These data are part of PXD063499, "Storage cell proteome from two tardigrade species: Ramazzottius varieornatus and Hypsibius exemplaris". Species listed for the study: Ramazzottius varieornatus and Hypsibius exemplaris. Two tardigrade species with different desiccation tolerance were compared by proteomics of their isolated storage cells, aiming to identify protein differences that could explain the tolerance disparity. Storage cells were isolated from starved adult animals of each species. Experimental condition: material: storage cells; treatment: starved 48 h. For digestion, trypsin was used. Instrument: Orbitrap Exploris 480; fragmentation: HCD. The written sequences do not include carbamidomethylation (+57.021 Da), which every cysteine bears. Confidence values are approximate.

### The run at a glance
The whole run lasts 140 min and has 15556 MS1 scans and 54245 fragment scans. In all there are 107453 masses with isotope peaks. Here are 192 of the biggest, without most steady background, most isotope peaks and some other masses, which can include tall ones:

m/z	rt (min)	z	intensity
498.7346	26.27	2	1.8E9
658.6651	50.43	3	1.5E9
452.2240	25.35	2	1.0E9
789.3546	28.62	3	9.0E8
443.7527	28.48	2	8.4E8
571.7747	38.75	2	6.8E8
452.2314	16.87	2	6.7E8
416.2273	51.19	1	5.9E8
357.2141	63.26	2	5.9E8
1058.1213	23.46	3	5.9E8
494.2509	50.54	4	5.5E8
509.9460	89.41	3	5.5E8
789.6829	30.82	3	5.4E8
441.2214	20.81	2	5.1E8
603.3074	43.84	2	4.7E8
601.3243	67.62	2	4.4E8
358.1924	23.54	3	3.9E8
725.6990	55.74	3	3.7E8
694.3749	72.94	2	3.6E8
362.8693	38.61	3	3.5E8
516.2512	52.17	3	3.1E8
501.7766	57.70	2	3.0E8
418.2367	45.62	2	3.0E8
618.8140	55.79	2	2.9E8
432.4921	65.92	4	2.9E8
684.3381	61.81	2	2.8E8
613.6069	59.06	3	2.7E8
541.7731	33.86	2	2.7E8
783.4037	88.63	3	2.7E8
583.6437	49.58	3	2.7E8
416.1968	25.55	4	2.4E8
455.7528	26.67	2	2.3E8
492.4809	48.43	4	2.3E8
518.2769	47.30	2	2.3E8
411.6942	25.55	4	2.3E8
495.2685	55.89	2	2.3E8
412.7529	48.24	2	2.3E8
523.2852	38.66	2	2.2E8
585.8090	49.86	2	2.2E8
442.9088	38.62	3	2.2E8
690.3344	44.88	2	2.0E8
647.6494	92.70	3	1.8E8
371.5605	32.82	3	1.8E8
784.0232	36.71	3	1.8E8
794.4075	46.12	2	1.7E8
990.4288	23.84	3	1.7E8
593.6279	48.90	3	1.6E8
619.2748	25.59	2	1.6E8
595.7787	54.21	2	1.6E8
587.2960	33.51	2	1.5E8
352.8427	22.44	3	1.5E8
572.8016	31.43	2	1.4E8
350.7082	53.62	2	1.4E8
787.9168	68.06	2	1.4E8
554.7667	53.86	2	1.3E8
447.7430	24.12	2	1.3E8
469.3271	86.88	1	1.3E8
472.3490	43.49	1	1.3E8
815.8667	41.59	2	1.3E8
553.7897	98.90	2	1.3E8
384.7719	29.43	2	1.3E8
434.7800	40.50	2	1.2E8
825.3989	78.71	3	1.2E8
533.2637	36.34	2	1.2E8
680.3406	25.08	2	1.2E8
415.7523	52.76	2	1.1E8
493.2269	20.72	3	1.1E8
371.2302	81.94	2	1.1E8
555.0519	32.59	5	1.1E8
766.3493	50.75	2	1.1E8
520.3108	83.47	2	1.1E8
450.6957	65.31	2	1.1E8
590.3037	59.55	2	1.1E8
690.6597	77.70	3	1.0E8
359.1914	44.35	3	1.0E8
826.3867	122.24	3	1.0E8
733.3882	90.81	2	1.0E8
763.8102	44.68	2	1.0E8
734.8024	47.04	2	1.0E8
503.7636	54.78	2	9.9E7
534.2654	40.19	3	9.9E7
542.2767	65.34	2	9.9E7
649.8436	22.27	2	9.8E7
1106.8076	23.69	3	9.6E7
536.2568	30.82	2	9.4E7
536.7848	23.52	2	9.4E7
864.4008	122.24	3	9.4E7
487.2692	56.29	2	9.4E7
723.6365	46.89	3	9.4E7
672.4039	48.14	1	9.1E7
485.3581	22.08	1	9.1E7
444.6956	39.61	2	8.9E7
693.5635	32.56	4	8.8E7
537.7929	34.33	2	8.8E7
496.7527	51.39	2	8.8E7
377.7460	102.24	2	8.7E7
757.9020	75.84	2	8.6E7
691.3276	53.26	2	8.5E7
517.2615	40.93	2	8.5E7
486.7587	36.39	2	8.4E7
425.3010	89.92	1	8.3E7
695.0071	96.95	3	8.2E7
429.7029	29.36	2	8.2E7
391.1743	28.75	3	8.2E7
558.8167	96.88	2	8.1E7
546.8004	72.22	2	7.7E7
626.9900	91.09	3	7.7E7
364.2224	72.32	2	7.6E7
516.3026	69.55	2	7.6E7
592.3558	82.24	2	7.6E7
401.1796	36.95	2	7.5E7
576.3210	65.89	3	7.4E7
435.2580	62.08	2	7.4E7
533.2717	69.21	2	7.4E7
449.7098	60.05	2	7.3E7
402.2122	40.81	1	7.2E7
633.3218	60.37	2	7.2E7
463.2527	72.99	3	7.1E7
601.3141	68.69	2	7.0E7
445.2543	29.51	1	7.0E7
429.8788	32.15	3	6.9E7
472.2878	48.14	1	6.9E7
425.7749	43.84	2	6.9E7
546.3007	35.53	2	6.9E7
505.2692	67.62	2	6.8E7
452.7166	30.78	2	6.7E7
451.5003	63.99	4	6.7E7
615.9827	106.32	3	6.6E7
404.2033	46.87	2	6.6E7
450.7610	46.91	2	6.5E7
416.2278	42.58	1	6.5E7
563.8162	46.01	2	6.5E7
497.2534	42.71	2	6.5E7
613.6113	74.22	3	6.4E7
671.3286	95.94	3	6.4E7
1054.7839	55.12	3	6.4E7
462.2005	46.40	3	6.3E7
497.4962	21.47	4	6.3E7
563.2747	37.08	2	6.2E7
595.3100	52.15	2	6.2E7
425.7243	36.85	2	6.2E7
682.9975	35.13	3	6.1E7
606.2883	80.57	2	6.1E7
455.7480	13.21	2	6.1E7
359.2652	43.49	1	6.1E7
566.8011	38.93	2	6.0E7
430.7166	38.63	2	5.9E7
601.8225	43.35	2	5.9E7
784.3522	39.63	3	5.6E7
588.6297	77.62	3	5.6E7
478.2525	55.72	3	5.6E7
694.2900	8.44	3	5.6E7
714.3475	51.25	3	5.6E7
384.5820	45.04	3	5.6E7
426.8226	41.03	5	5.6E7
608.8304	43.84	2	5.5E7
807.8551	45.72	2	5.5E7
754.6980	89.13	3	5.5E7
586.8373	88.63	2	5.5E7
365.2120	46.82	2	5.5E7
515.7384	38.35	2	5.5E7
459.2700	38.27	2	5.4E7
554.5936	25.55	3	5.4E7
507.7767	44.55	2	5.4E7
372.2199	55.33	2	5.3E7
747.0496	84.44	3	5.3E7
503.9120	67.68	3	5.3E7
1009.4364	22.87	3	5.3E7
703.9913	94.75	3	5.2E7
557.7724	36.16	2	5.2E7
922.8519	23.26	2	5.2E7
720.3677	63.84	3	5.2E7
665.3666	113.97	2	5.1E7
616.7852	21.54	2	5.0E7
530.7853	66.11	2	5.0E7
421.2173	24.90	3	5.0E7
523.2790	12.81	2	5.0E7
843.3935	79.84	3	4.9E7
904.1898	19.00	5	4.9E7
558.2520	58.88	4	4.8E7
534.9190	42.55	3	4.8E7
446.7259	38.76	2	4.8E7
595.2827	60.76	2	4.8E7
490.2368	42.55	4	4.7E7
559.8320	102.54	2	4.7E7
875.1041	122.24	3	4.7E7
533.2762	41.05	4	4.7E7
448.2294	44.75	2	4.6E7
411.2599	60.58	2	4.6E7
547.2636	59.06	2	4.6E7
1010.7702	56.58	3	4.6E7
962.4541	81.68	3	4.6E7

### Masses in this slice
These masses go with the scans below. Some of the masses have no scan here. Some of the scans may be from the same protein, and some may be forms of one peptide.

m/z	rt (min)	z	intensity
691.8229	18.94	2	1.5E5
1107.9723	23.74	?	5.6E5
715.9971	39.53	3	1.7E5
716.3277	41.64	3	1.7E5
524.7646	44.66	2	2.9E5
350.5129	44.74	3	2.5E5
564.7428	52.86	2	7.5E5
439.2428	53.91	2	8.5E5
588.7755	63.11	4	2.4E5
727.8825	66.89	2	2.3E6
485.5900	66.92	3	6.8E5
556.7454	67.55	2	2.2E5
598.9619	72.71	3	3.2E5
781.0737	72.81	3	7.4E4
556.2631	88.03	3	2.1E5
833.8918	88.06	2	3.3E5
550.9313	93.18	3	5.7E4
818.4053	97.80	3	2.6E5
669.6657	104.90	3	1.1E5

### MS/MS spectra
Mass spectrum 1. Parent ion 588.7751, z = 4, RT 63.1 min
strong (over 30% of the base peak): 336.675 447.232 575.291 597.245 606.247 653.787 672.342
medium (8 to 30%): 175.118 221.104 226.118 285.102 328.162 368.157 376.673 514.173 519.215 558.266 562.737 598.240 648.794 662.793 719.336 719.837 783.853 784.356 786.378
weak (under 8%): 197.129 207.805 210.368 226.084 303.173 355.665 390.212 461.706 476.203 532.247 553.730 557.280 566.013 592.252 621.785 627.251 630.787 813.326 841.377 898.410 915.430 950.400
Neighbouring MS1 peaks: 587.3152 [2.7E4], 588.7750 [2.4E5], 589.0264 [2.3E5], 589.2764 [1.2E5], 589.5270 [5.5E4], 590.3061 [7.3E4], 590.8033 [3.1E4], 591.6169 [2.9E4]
Fragment ions: 175.118 -> y1; 303.173 -> y2; 390.212 -> y3; 447.232 -> y4; 575.291 -> y5; 672.342 -> y6; 336.675 -> y6(2+); 786.378 -> y7; 915.430 -> y8; 285.102 -> b2; 514.173 -> b4; 627.251 -> b5; 813.326 -> b6; 950.400 -> b7; 519.215 -> b8(2+); 562.737 -> b9(2+); 606.247 -> b10(2+); 662.793 -> b11(2+); 719.336 -> b12(2+); 783.853 -> b13(2+); 557.280 -> y5-H2O; 558.266 -> y5-NH3; 328.162 -> y6-NH3(2+); 898.410 -> y8-NH3; 221.104 -> b2-CH4SO; 553.730 -> b9-H2O(2+); 597.245 -> b10-H2O(2+); 653.787 -> b11-H2O(2+); 226.118 -> int(PQ); 719.837 -> b12(2+) iso1; 784.356 -> b13(2+) iso1
Sequence: M[+15.9949]HNDLWHSSSLLENPQGSQR
Reliability: 99%
From: HSP20-6 (RvY_08665-1, A0A1D1VFU2)

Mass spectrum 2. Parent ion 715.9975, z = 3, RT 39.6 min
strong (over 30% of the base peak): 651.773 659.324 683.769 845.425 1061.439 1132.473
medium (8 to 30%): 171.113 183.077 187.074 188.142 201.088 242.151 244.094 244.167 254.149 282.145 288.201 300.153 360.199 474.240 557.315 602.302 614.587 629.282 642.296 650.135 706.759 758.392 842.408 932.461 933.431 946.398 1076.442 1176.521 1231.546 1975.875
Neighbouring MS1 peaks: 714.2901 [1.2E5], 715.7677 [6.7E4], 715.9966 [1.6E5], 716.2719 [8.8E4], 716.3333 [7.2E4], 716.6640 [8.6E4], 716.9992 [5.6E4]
Fragment ions: 360.199 -> y4; 474.240 -> y5; 602.302 -> y6; 659.324 -> y7; 758.392 -> y8; 845.425 -> y9; 932.461 -> y10; 1176.521 -> y12; 629.282 -> b6; 842.408 -> b8; 642.296 -> y7-NH3
Sequence: VNTQADNVQDESSVGQNGAGR
Reliability: 99%
From: Uncharacterized protein (RvY_08142-1, A0A1D1VCZ9)

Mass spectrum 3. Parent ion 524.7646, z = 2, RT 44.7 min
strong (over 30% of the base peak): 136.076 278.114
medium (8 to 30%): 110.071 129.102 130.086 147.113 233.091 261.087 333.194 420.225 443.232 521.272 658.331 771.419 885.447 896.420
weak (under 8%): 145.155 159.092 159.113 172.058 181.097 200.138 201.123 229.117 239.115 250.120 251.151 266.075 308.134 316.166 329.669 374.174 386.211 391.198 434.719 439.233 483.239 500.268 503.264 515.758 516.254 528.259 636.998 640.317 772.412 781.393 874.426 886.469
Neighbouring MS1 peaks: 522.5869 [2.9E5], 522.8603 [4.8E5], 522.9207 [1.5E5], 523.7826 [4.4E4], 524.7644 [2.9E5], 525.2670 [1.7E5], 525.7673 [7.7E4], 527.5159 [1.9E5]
Fragment ions: 147.113 -> y1; 333.194 -> y2; 420.225 -> y3; 521.272 -> y4; 658.331 -> y5; 329.669 -> y5(2+); 771.419 -> y6; 386.211 -> y6(2+); 443.232 -> y7(2+); 278.114 -> b2; 391.198 -> b3; 528.259 -> b4; 129.102 -> y1-H2O; 130.086 -> y1-NH3; 316.166 -> y2-NH3; 503.264 -> y4-H2O; 640.317 -> y5-H2O; 434.719 -> y7-NH3(2+); 261.087 -> b2-NH3; 374.174 -> b3-NH3; 250.120 -> a2; 515.758 -> p-H2O(2+); 516.254 -> p-NH3(2+); 239.115 -> int(HT); 251.151 -> int(LH); 439.233 -> int(LHTS); 110.071 -> immonium H; 136.076 -> immonium Y; 159.092 -> immonium W
Sequence: YNLHTSWK
Reliability: 99%
From: Lysosome-associated membrane glycoprotein 5 (RvY_07847, A0A1D1VBY7)

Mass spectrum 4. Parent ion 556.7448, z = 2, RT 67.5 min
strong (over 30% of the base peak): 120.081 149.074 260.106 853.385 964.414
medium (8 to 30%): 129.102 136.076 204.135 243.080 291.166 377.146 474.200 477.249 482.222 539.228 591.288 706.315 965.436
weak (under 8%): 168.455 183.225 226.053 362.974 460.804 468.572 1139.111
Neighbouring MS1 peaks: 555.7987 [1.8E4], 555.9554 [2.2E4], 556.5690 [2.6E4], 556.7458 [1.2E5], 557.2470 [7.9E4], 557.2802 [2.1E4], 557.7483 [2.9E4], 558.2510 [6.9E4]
Fragment ions: 204.135 -> y2; 291.166 -> y3; 477.249 -> y4; 591.288 -> y5; 706.315 -> y6; 853.385 -> y7; 260.106 -> b2; 129.102 -> y1-H2O; 964.414 -> y8-NH3; 482.222 -> y8-H2O(2+); 243.080 -> b2-NH3; 377.146 -> int(FDN); 120.081 -> immonium F
Sequence: MQFDNWSGK
Reliability: 99%
From: Lysosome-associated membrane glycoprotein 5 (RvY_07847, A0A1D1VBY7)

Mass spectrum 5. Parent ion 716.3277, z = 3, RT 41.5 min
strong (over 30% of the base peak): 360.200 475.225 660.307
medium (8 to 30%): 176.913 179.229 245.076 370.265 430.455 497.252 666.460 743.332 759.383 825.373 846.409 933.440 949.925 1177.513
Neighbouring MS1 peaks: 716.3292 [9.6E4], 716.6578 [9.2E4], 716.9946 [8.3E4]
Against scan 2, this peptide measures about 0.99 Da heavier. The peaks in common include that scan's y4. Moved by the same mass: that scan's y5 to 475.225, y7 to 660.307, y8 to 759.383, y9 to 846.409, y10 to 933.440.
Fragment ions: 360.200 -> y4; 475.225 -> y5; 660.307 -> y7; 759.383 -> y8; 846.409 -> y9; 933.440 -> y10; 1177.513 -> y12; 743.332 -> b7; 825.373 -> b8-NH3; 245.076 -> int(DE)
Sequence: VNTQADNVQDESSVGQN[+0.9840]GAGR
Reliability: 90%
From: Uncharacterized protein (RvY_08142-1, A0A1D1VCZ9)

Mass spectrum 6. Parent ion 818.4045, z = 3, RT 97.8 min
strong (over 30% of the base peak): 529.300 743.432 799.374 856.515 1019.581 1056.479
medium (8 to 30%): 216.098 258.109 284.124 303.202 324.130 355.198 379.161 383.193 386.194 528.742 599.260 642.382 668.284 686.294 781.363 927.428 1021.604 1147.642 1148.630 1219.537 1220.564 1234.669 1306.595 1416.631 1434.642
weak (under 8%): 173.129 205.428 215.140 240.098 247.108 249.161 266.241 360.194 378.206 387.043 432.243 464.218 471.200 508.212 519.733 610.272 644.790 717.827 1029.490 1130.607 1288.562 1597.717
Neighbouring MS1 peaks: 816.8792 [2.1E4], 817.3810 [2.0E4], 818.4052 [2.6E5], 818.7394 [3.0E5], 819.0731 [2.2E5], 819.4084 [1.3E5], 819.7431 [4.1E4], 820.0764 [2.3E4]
Fragment ions: 303.202 -> y3; 432.243 -> y4; 529.300 -> y5; 642.382 -> y6; 743.432 -> y7; 856.515 -> y8; 1019.581 -> y9; 1147.642 -> y10; 1234.669 -> y11; 324.130 -> b3; 471.200 -> b4; 599.260 -> b5; 686.294 -> b6; 799.374 -> b7; 927.428 -> b8; 464.218 -> b8(2+); 1056.479 -> b9; 528.742 -> b9(2+); 1219.537 -> b10; 610.272 -> b10(2+); 1434.642 -> b12; 717.827 -> b12(2+); 1597.717 -> b13; 1130.607 -> y10-NH3; 668.284 -> b6-H2O; 781.363 -> b7-H2O; 519.733 -> b9-H2O(2+); 1288.562 -> b11-H2O; 644.790 -> b11-H2O(2+); 1416.631 -> b12-H2O; 215.140 -> int(LT); 216.098 -> int(QS); 240.098 -> int(QE-H2O); 258.109 -> int(QE); 284.124 -> int(PEG); 360.194 -> int(YLT-H2O); 378.206 -> int(YLT); 379.161 -> int(YSQ); 383.193 -> int(PEGV)
Sequence: GEHFQSIQEYSQYLTLPEGVK
Reliability: 99%
From: HSP20-6 (RvY_08665-1, A0A1D1VFU2)

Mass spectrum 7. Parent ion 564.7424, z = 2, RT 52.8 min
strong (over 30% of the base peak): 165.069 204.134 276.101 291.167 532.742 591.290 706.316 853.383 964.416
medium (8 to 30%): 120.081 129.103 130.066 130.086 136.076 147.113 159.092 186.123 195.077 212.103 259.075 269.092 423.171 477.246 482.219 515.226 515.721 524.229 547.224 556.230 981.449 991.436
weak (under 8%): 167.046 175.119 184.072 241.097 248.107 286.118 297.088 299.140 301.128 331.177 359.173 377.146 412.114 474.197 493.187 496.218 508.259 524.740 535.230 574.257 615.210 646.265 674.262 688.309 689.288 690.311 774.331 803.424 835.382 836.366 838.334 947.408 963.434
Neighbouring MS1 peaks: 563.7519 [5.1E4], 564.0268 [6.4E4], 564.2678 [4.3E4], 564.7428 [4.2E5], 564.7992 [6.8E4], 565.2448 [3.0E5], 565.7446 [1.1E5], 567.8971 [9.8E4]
Compared with scan 4, this peptide measures about 16.00 Da heavier. Recurring here: scan 4's y2, y3, y4, y5, y6 and y7. Shifted by that mass: that scan's b2 to 276.101.
Fragment ions: 147.113 -> y1; 204.134 -> y2; 291.167 -> y3; 477.246 -> y4; 591.290 -> y5; 706.316 -> y6; 853.383 -> y7; 981.449 -> y8; 276.101 -> b2; 423.171 -> b3; 129.103 -> y1-H2O; 130.086 -> y1-NH3; 186.123 -> y2-H2O; 574.257 -> y5-NH3; 688.309 -> y6-H2O; 689.288 -> y6-NH3; 835.382 -> y7-H2O; 836.366 -> y7-NH3; 963.434 -> y8-H2O; 964.416 -> y8-NH3; 482.219 -> y8-H2O(2+); 212.103 -> b2-CH4SO; 259.075 -> b2-NH3; 359.173 -> b3-CH4SO; 474.197 -> b4-CH4SO; 248.107 -> a2; 532.742 -> p-CH4SO(2+); 556.230 -> p-NH3(2+); 301.128 -> int(NW); 377.146 -> int(FDN); 120.081 -> immonium F; 159.092 -> immonium W
Sequence: M[+15.9949]QFDNWSGK
Reliability: 99%
From: Lysosome-associated membrane glycoprotein 5 (RvY_07847, A0A1D1VBY7)

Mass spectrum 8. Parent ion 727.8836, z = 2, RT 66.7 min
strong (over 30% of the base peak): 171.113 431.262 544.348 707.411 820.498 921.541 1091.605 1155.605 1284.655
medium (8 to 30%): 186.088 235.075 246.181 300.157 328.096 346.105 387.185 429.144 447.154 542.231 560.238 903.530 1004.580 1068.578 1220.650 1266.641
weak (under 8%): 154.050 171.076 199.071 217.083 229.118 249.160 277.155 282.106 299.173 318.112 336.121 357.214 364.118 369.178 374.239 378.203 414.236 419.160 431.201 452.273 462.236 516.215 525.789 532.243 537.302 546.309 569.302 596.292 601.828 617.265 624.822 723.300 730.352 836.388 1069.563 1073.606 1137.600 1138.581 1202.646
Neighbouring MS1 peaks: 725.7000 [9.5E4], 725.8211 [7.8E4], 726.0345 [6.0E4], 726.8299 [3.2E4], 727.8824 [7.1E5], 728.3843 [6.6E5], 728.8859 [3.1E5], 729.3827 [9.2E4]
Fragment ions: 246.181 -> y2; 374.239 -> y3; 431.262 -> y4; 544.348 -> y5; 707.411 -> y6; 820.498 -> y7; 921.541 -> y8; 1068.578 -> y9; 1155.605 -> y10; 1284.655 -> y11; 171.113 -> b2; 300.157 -> b3; 387.185 -> b4; 357.214 -> y3-NH3; 414.236 -> y4-NH3; 903.530 -> y8-H2O; 452.273 -> y8-H2O(2+); 1004.580 -> y9-CH4SO; 525.789 -> y9-H2O(2+); 1091.605 -> y10-CH4SO; 1137.600 -> y10-H2O; 1138.581 -> y10-NH3; 569.302 -> y10-H2O(2+); 1220.650 -> y11-CH4SO; 1266.641 -> y11-H2O; 369.178 -> b4-H2O; 516.215 -> b5-H2O; 617.265 -> b6-H2O; 730.352 -> b7-H2O; 186.088 -> int(GQ); 199.071 -> int(ES-H2O); 217.083 -> int(ES); 229.118 -> int(VE); 235.075 -> int(SM[+15.9949]); 249.160 -> int(LY-CO); 277.155 -> int(LY); 299.173 -> int(LGQ); 318.112 -> int(SM[+15.9949]T-H2O); 336.121 -> int(SM[+15.9949]T); 346.105 -> int(ESM[+15.9949]-H2O); 364.118 -> int(ESM[+15.9949]); 378.203 -> int(TLY); 462.236 -> int(YLGQ)
Sequence: AVESM[+15.9949]TLYLGQVK
Reliability: 99%
From: Lysosome-associated membrane glycoprotein 5 (RvY_07847, A0A1D1VBY7)

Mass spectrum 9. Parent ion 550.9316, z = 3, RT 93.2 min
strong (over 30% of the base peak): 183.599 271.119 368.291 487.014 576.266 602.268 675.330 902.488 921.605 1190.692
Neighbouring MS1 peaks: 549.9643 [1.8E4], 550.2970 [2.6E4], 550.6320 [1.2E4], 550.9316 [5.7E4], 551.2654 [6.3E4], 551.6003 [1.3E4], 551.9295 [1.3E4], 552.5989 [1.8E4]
Fragment ions: 576.266 -> y5; 675.330 -> y6; 602.268 -> b5
Sequence: MNQDLFNIVEENGK
Reliability: 60%
Other possibilities: none of these 40%
From: HSP20-6 (RvY_08665-1, A0A1D1VFU2), if the peptide is right

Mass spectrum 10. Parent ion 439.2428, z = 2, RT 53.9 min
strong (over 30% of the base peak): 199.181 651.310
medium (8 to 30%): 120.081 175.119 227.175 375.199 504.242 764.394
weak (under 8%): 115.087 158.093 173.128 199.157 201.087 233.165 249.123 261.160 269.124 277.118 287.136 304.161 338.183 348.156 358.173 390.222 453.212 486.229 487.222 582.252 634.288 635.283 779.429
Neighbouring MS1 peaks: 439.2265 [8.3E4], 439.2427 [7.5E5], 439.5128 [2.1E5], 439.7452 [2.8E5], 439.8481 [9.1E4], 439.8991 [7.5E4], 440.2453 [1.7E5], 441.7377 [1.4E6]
Fragment ions: 175.119 -> y1; 304.161 -> y2; 375.199 -> y3; 504.242 -> y4; 651.310 -> y5; 764.394 -> y6; 227.175 -> b2; 158.093 -> y1-NH3; 287.136 -> y2-NH3; 358.173 -> y3-NH3; 486.229 -> y4-H2O; 634.288 -> y5-NH3; 199.181 -> a2; 201.087 -> int(EA); 233.165 -> int(IF-CO); 249.123 -> int(FE-CO); 261.160 -> int(IF); 277.118 -> int(FE); 348.156 -> int(FEA); 120.081 -> immonium F
Sequence: IIFEAER
Reliability: 99%
From: HSP20-6 (RvY_08665-1, A0A1D1VFU2)

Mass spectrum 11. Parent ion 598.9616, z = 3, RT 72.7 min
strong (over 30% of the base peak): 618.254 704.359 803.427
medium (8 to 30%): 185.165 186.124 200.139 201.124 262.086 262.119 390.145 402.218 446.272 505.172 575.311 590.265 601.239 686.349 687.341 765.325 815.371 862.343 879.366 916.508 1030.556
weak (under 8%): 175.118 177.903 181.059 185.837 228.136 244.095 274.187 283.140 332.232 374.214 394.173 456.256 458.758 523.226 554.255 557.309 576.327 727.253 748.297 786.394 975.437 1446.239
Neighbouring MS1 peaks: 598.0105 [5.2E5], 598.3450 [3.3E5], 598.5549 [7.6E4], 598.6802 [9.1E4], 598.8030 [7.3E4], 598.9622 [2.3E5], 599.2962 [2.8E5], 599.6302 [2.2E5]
Fragment ions: 332.232 -> y3; 446.272 -> y4; 575.311 -> y5; 704.359 -> y6; 803.427 -> y7; 402.218 -> y7(2+); 916.508 -> y8; 458.758 -> y8(2+); 1030.556 -> y9; 262.086 -> b2; 390.145 -> b3; 505.172 -> b4; 618.254 -> b5; 765.325 -> b6; 879.366 -> b7; 557.309 -> y5-H2O; 686.349 -> y6-H2O; 786.394 -> y7-NH3; 554.255 -> b5-CH4SO; 748.297 -> b6-NH3; 815.371 -> b7-CH4SO; 862.343 -> b7-NH3; 590.265 -> a5; 186.124 -> int(GK); 200.139 -> int(NI-CO); 228.136 -> int(NI); 244.095 -> int(QD); 262.119 -> int(FN)
Sequence: M[+15.9949]NQDLFNIVEENGKK
Reliability: 99%
From: HSP20-6 (RvY_08665-1, A0A1D1VFU2)

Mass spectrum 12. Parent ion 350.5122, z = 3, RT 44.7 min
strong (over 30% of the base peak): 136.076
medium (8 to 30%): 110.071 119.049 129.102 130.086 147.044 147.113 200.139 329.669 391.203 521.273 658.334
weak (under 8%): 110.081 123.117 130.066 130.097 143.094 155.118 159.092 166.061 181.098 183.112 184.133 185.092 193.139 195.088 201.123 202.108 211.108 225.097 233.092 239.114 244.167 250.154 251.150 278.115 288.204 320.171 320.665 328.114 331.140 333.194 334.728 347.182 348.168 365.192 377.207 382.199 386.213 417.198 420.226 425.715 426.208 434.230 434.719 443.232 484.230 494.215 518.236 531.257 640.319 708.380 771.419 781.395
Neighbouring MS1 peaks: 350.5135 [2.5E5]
Fragment ions: 147.113 -> y1; 333.194 -> y2; 420.226 -> y3; 521.273 -> y4; 658.334 -> y5; 329.669 -> y5(2+); 771.419 -> y6; 386.213 -> y6(2+); 443.232 -> y7(2+); 278.115 -> b2; 391.203 -> b3; 129.102 -> y1-H2O; 130.086 -> y1-NH3; 640.319 -> y5-H2O; 320.665 -> y5-H2O(2+); 377.207 -> y6-H2O(2+); 434.230 -> y7-H2O(2+); 434.719 -> y7-NH3(2+); 239.114 -> int(HT); 251.150 -> int(LH); 365.192 -> int(NLH); 110.071 -> immonium H; 136.076 -> immonium Y; 159.092 -> immonium W
Sequence: YNLHTSWK as its M+1 isotope
Reliability: 99%
From: Lysosome-associated membrane glycoprotein 5 (RvY_07847, A0A1D1VBY7)

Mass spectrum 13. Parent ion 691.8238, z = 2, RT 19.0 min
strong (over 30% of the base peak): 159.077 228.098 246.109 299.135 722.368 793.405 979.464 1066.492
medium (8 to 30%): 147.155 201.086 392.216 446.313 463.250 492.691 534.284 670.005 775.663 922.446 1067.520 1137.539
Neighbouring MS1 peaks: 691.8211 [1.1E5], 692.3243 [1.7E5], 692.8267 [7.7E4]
Fragment ions: 392.216 -> y4; 463.250 -> y5; 534.284 -> y6; 722.368 -> y8; 793.405 -> y9; 922.446 -> y10; 979.464 -> y11; 1066.492 -> y12; 1137.539 -> y13; 159.077 -> b2; 246.109 -> b3; 228.098 -> b3-H2O; 299.135 -> b4-H2O; 201.086 -> int(EA)
Sequence: SASASGEASTAAGTSK
Reliability: 99%
From: HistoneH1_2 (RvY_15824-1, A0A1D1VZC8)

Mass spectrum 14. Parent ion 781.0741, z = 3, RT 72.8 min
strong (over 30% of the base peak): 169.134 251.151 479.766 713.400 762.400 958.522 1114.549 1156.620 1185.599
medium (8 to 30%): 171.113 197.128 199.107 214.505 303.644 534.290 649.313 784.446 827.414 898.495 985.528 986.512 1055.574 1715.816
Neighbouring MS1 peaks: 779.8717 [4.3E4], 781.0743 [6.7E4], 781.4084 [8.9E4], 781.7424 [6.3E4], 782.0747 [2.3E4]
Fragment ions: 534.290 -> y5; 649.313 -> y6; 762.400 -> y7; 958.522 -> y9; 479.766 -> y9(2+); 1156.620 -> y11; 251.151 -> b2; 713.400 -> b6; 784.446 -> b7; 898.495 -> b8; 985.528 -> b9; 1114.549 -> b10; 1185.599 -> b11; 169.134 -> int(PV-CO); 171.113 -> int(VA); 197.128 -> int(PV); 199.107 -> int(PT)
Sequence: LHLSYVANSEAPTPVIDTSQAK
Reliability: 99%
From: receptor protein-tyrosine kinase (RvY_08453-1, A0A1D1V864)

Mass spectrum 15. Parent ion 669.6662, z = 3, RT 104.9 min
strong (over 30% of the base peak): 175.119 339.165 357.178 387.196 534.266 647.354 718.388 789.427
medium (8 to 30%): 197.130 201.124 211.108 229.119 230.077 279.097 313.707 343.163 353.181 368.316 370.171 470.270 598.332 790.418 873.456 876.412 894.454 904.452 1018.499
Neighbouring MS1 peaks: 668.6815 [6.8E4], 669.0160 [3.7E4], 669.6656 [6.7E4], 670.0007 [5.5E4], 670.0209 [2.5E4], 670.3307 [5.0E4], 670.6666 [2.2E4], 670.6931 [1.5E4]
Fragment ions: 175.119 -> y1; 387.196 -> y3; 534.266 -> y4; 647.354 -> y5; 718.388 -> y6; 789.427 -> y7; 904.452 -> y8; 1018.499 -> y9; 229.119 -> b2; 357.178 -> b3; 876.412 -> b7; 370.171 -> y3-NH3; 211.108 -> b2-H2O; 339.165 -> b3-H2O; 201.124 -> a2; 230.077 -> int(ND); 279.097 -> int(YD); 343.163 -> int(DLN)
Sequence: EVQLQYDLNDAAIFPDR
Reliability: 99%
From: Lysosome-associated membrane glycoprotein 5 (RvY_07847, A0A1D1VBY7)

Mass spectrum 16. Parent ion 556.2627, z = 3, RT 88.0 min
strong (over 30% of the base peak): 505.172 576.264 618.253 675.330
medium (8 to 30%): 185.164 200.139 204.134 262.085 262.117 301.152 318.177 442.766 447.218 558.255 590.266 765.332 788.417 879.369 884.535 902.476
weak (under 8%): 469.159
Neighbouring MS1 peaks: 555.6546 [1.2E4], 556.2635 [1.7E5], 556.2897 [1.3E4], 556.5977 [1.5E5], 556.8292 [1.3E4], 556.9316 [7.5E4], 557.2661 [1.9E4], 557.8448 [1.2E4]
Against scan 11, this peptide measures about 128.10 Da lighter. Recurring here: scan 11's b2, b4, b5, b6 and b7. Moved by the same mass: that scan's y3 to 204.134 (y2 here), y4 to 318.177 (y3 here), y5 to 447.218 (y4 here), y6 to 576.264 (y5 here), y7 to 675.330 (y6 here).
Fragment ions: 204.134 -> y2; 318.177 -> y3; 447.218 -> y4; 576.264 -> y5; 675.330 -> y6; 788.417 -> y7; 262.085 -> b2; 505.172 -> b4; 618.253 -> b5; 765.332 -> b6; 879.369 -> b7; 301.152 -> y3-NH3; 558.255 -> y5-H2O; 262.117 -> int(FN)
Sequence: M[+15.9949]NQDLFNIVEENGK
Reliability: 99%
From: HSP20-6 (RvY_08665-1, A0A1D1VFU2)

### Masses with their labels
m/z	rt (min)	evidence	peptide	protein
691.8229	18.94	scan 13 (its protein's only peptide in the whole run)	SASASGEASTAAGTSK	HistoneH1_2 (A0A1D1VZC8) (rests on one peptide)
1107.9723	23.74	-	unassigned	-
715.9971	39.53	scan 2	VNTQADNVQDESSVGQNGAGR	Uncharacterized protein (A0A1D1VCZ9)
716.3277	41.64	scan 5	VNTQADNVQDESSVGQN[+0.9840]GAGR	Uncharacterized protein (A0A1D1VCZ9)
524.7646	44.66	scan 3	YNLHTSWK	Lysosome-associated membrane glycoprotein 5 (A0A1D1VBY7)
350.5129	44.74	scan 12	YNLHTSWK as its M+1 isotope	Lysosome-associated membrane glycoprotein 5 (A0A1D1VBY7)
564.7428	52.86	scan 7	M[+15.9949]QFDNWSGK	Lysosome-associated membrane glycoprotein 5 (A0A1D1VBY7)
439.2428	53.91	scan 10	IIFEAER	HSP20-6 (A0A1D1VFU2)
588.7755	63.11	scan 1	M[+15.9949]HNDLWHSSSLLENPQGSQR	HSP20-6 (A0A1D1VFU2)
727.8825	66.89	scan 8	AVESM[+15.9949]TLYLGQVK	Lysosome-associated membrane glycoprotein 5 (A0A1D1VBY7)
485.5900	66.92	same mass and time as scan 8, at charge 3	AVESM[+15.9949]TLYLGQVK	Lysosome-associated membrane glycoprotein 5 (A0A1D1VBY7)
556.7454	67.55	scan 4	MQFDNWSGK	Lysosome-associated membrane glycoprotein 5 (A0A1D1VBY7)
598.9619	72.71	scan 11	M[+15.9949]NQDLFNIVEENGKK	HSP20-6 (A0A1D1VFU2)
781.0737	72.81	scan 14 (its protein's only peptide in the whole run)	LHLSYVANSEAPTPVIDTSQAK	receptor protein-tyrosine kinase (A0A1D1V864) (rests on one peptide)
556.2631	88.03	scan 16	M[+15.9949]NQDLFNIVEENGK	HSP20-6 (A0A1D1VFU2)
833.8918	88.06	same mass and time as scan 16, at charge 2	M[+15.9949]NQDLFNIVEENGK	HSP20-6 (A0A1D1VFU2)
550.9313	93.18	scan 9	MNQDLFNIVEENGK (uncertain)	HSP20-6 (A0A1D1VFU2), if the peptide is right
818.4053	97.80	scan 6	GEHFQSIQEYSQYLTLPEGVK	HSP20-6 (A0A1D1VFU2)
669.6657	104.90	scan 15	EVQLQYDLNDAAIFPDR	Lysosome-associated membrane glycoprotein 5 (A0A1D1VBY7)

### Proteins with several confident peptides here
- Scans 1, 6, 10, 11 and 16: 5 peptides of HSP20-6 (RvY_08665-1, A0A1D1VFU2). These scans cover residues 54-73, 76-90, 94-100 and 125-145 of its 195 residues. Scan 9 may belong here too.
- Scans 3, 4, 7, 8, 12 and 15: 4 peptides of Lysosome-associated membrane glycoprotein 5 (RvY_07847, A0A1D1VBY7). These scans cover residues 363-379, 549-557, 567-574 and 620-632 of its 700 residues.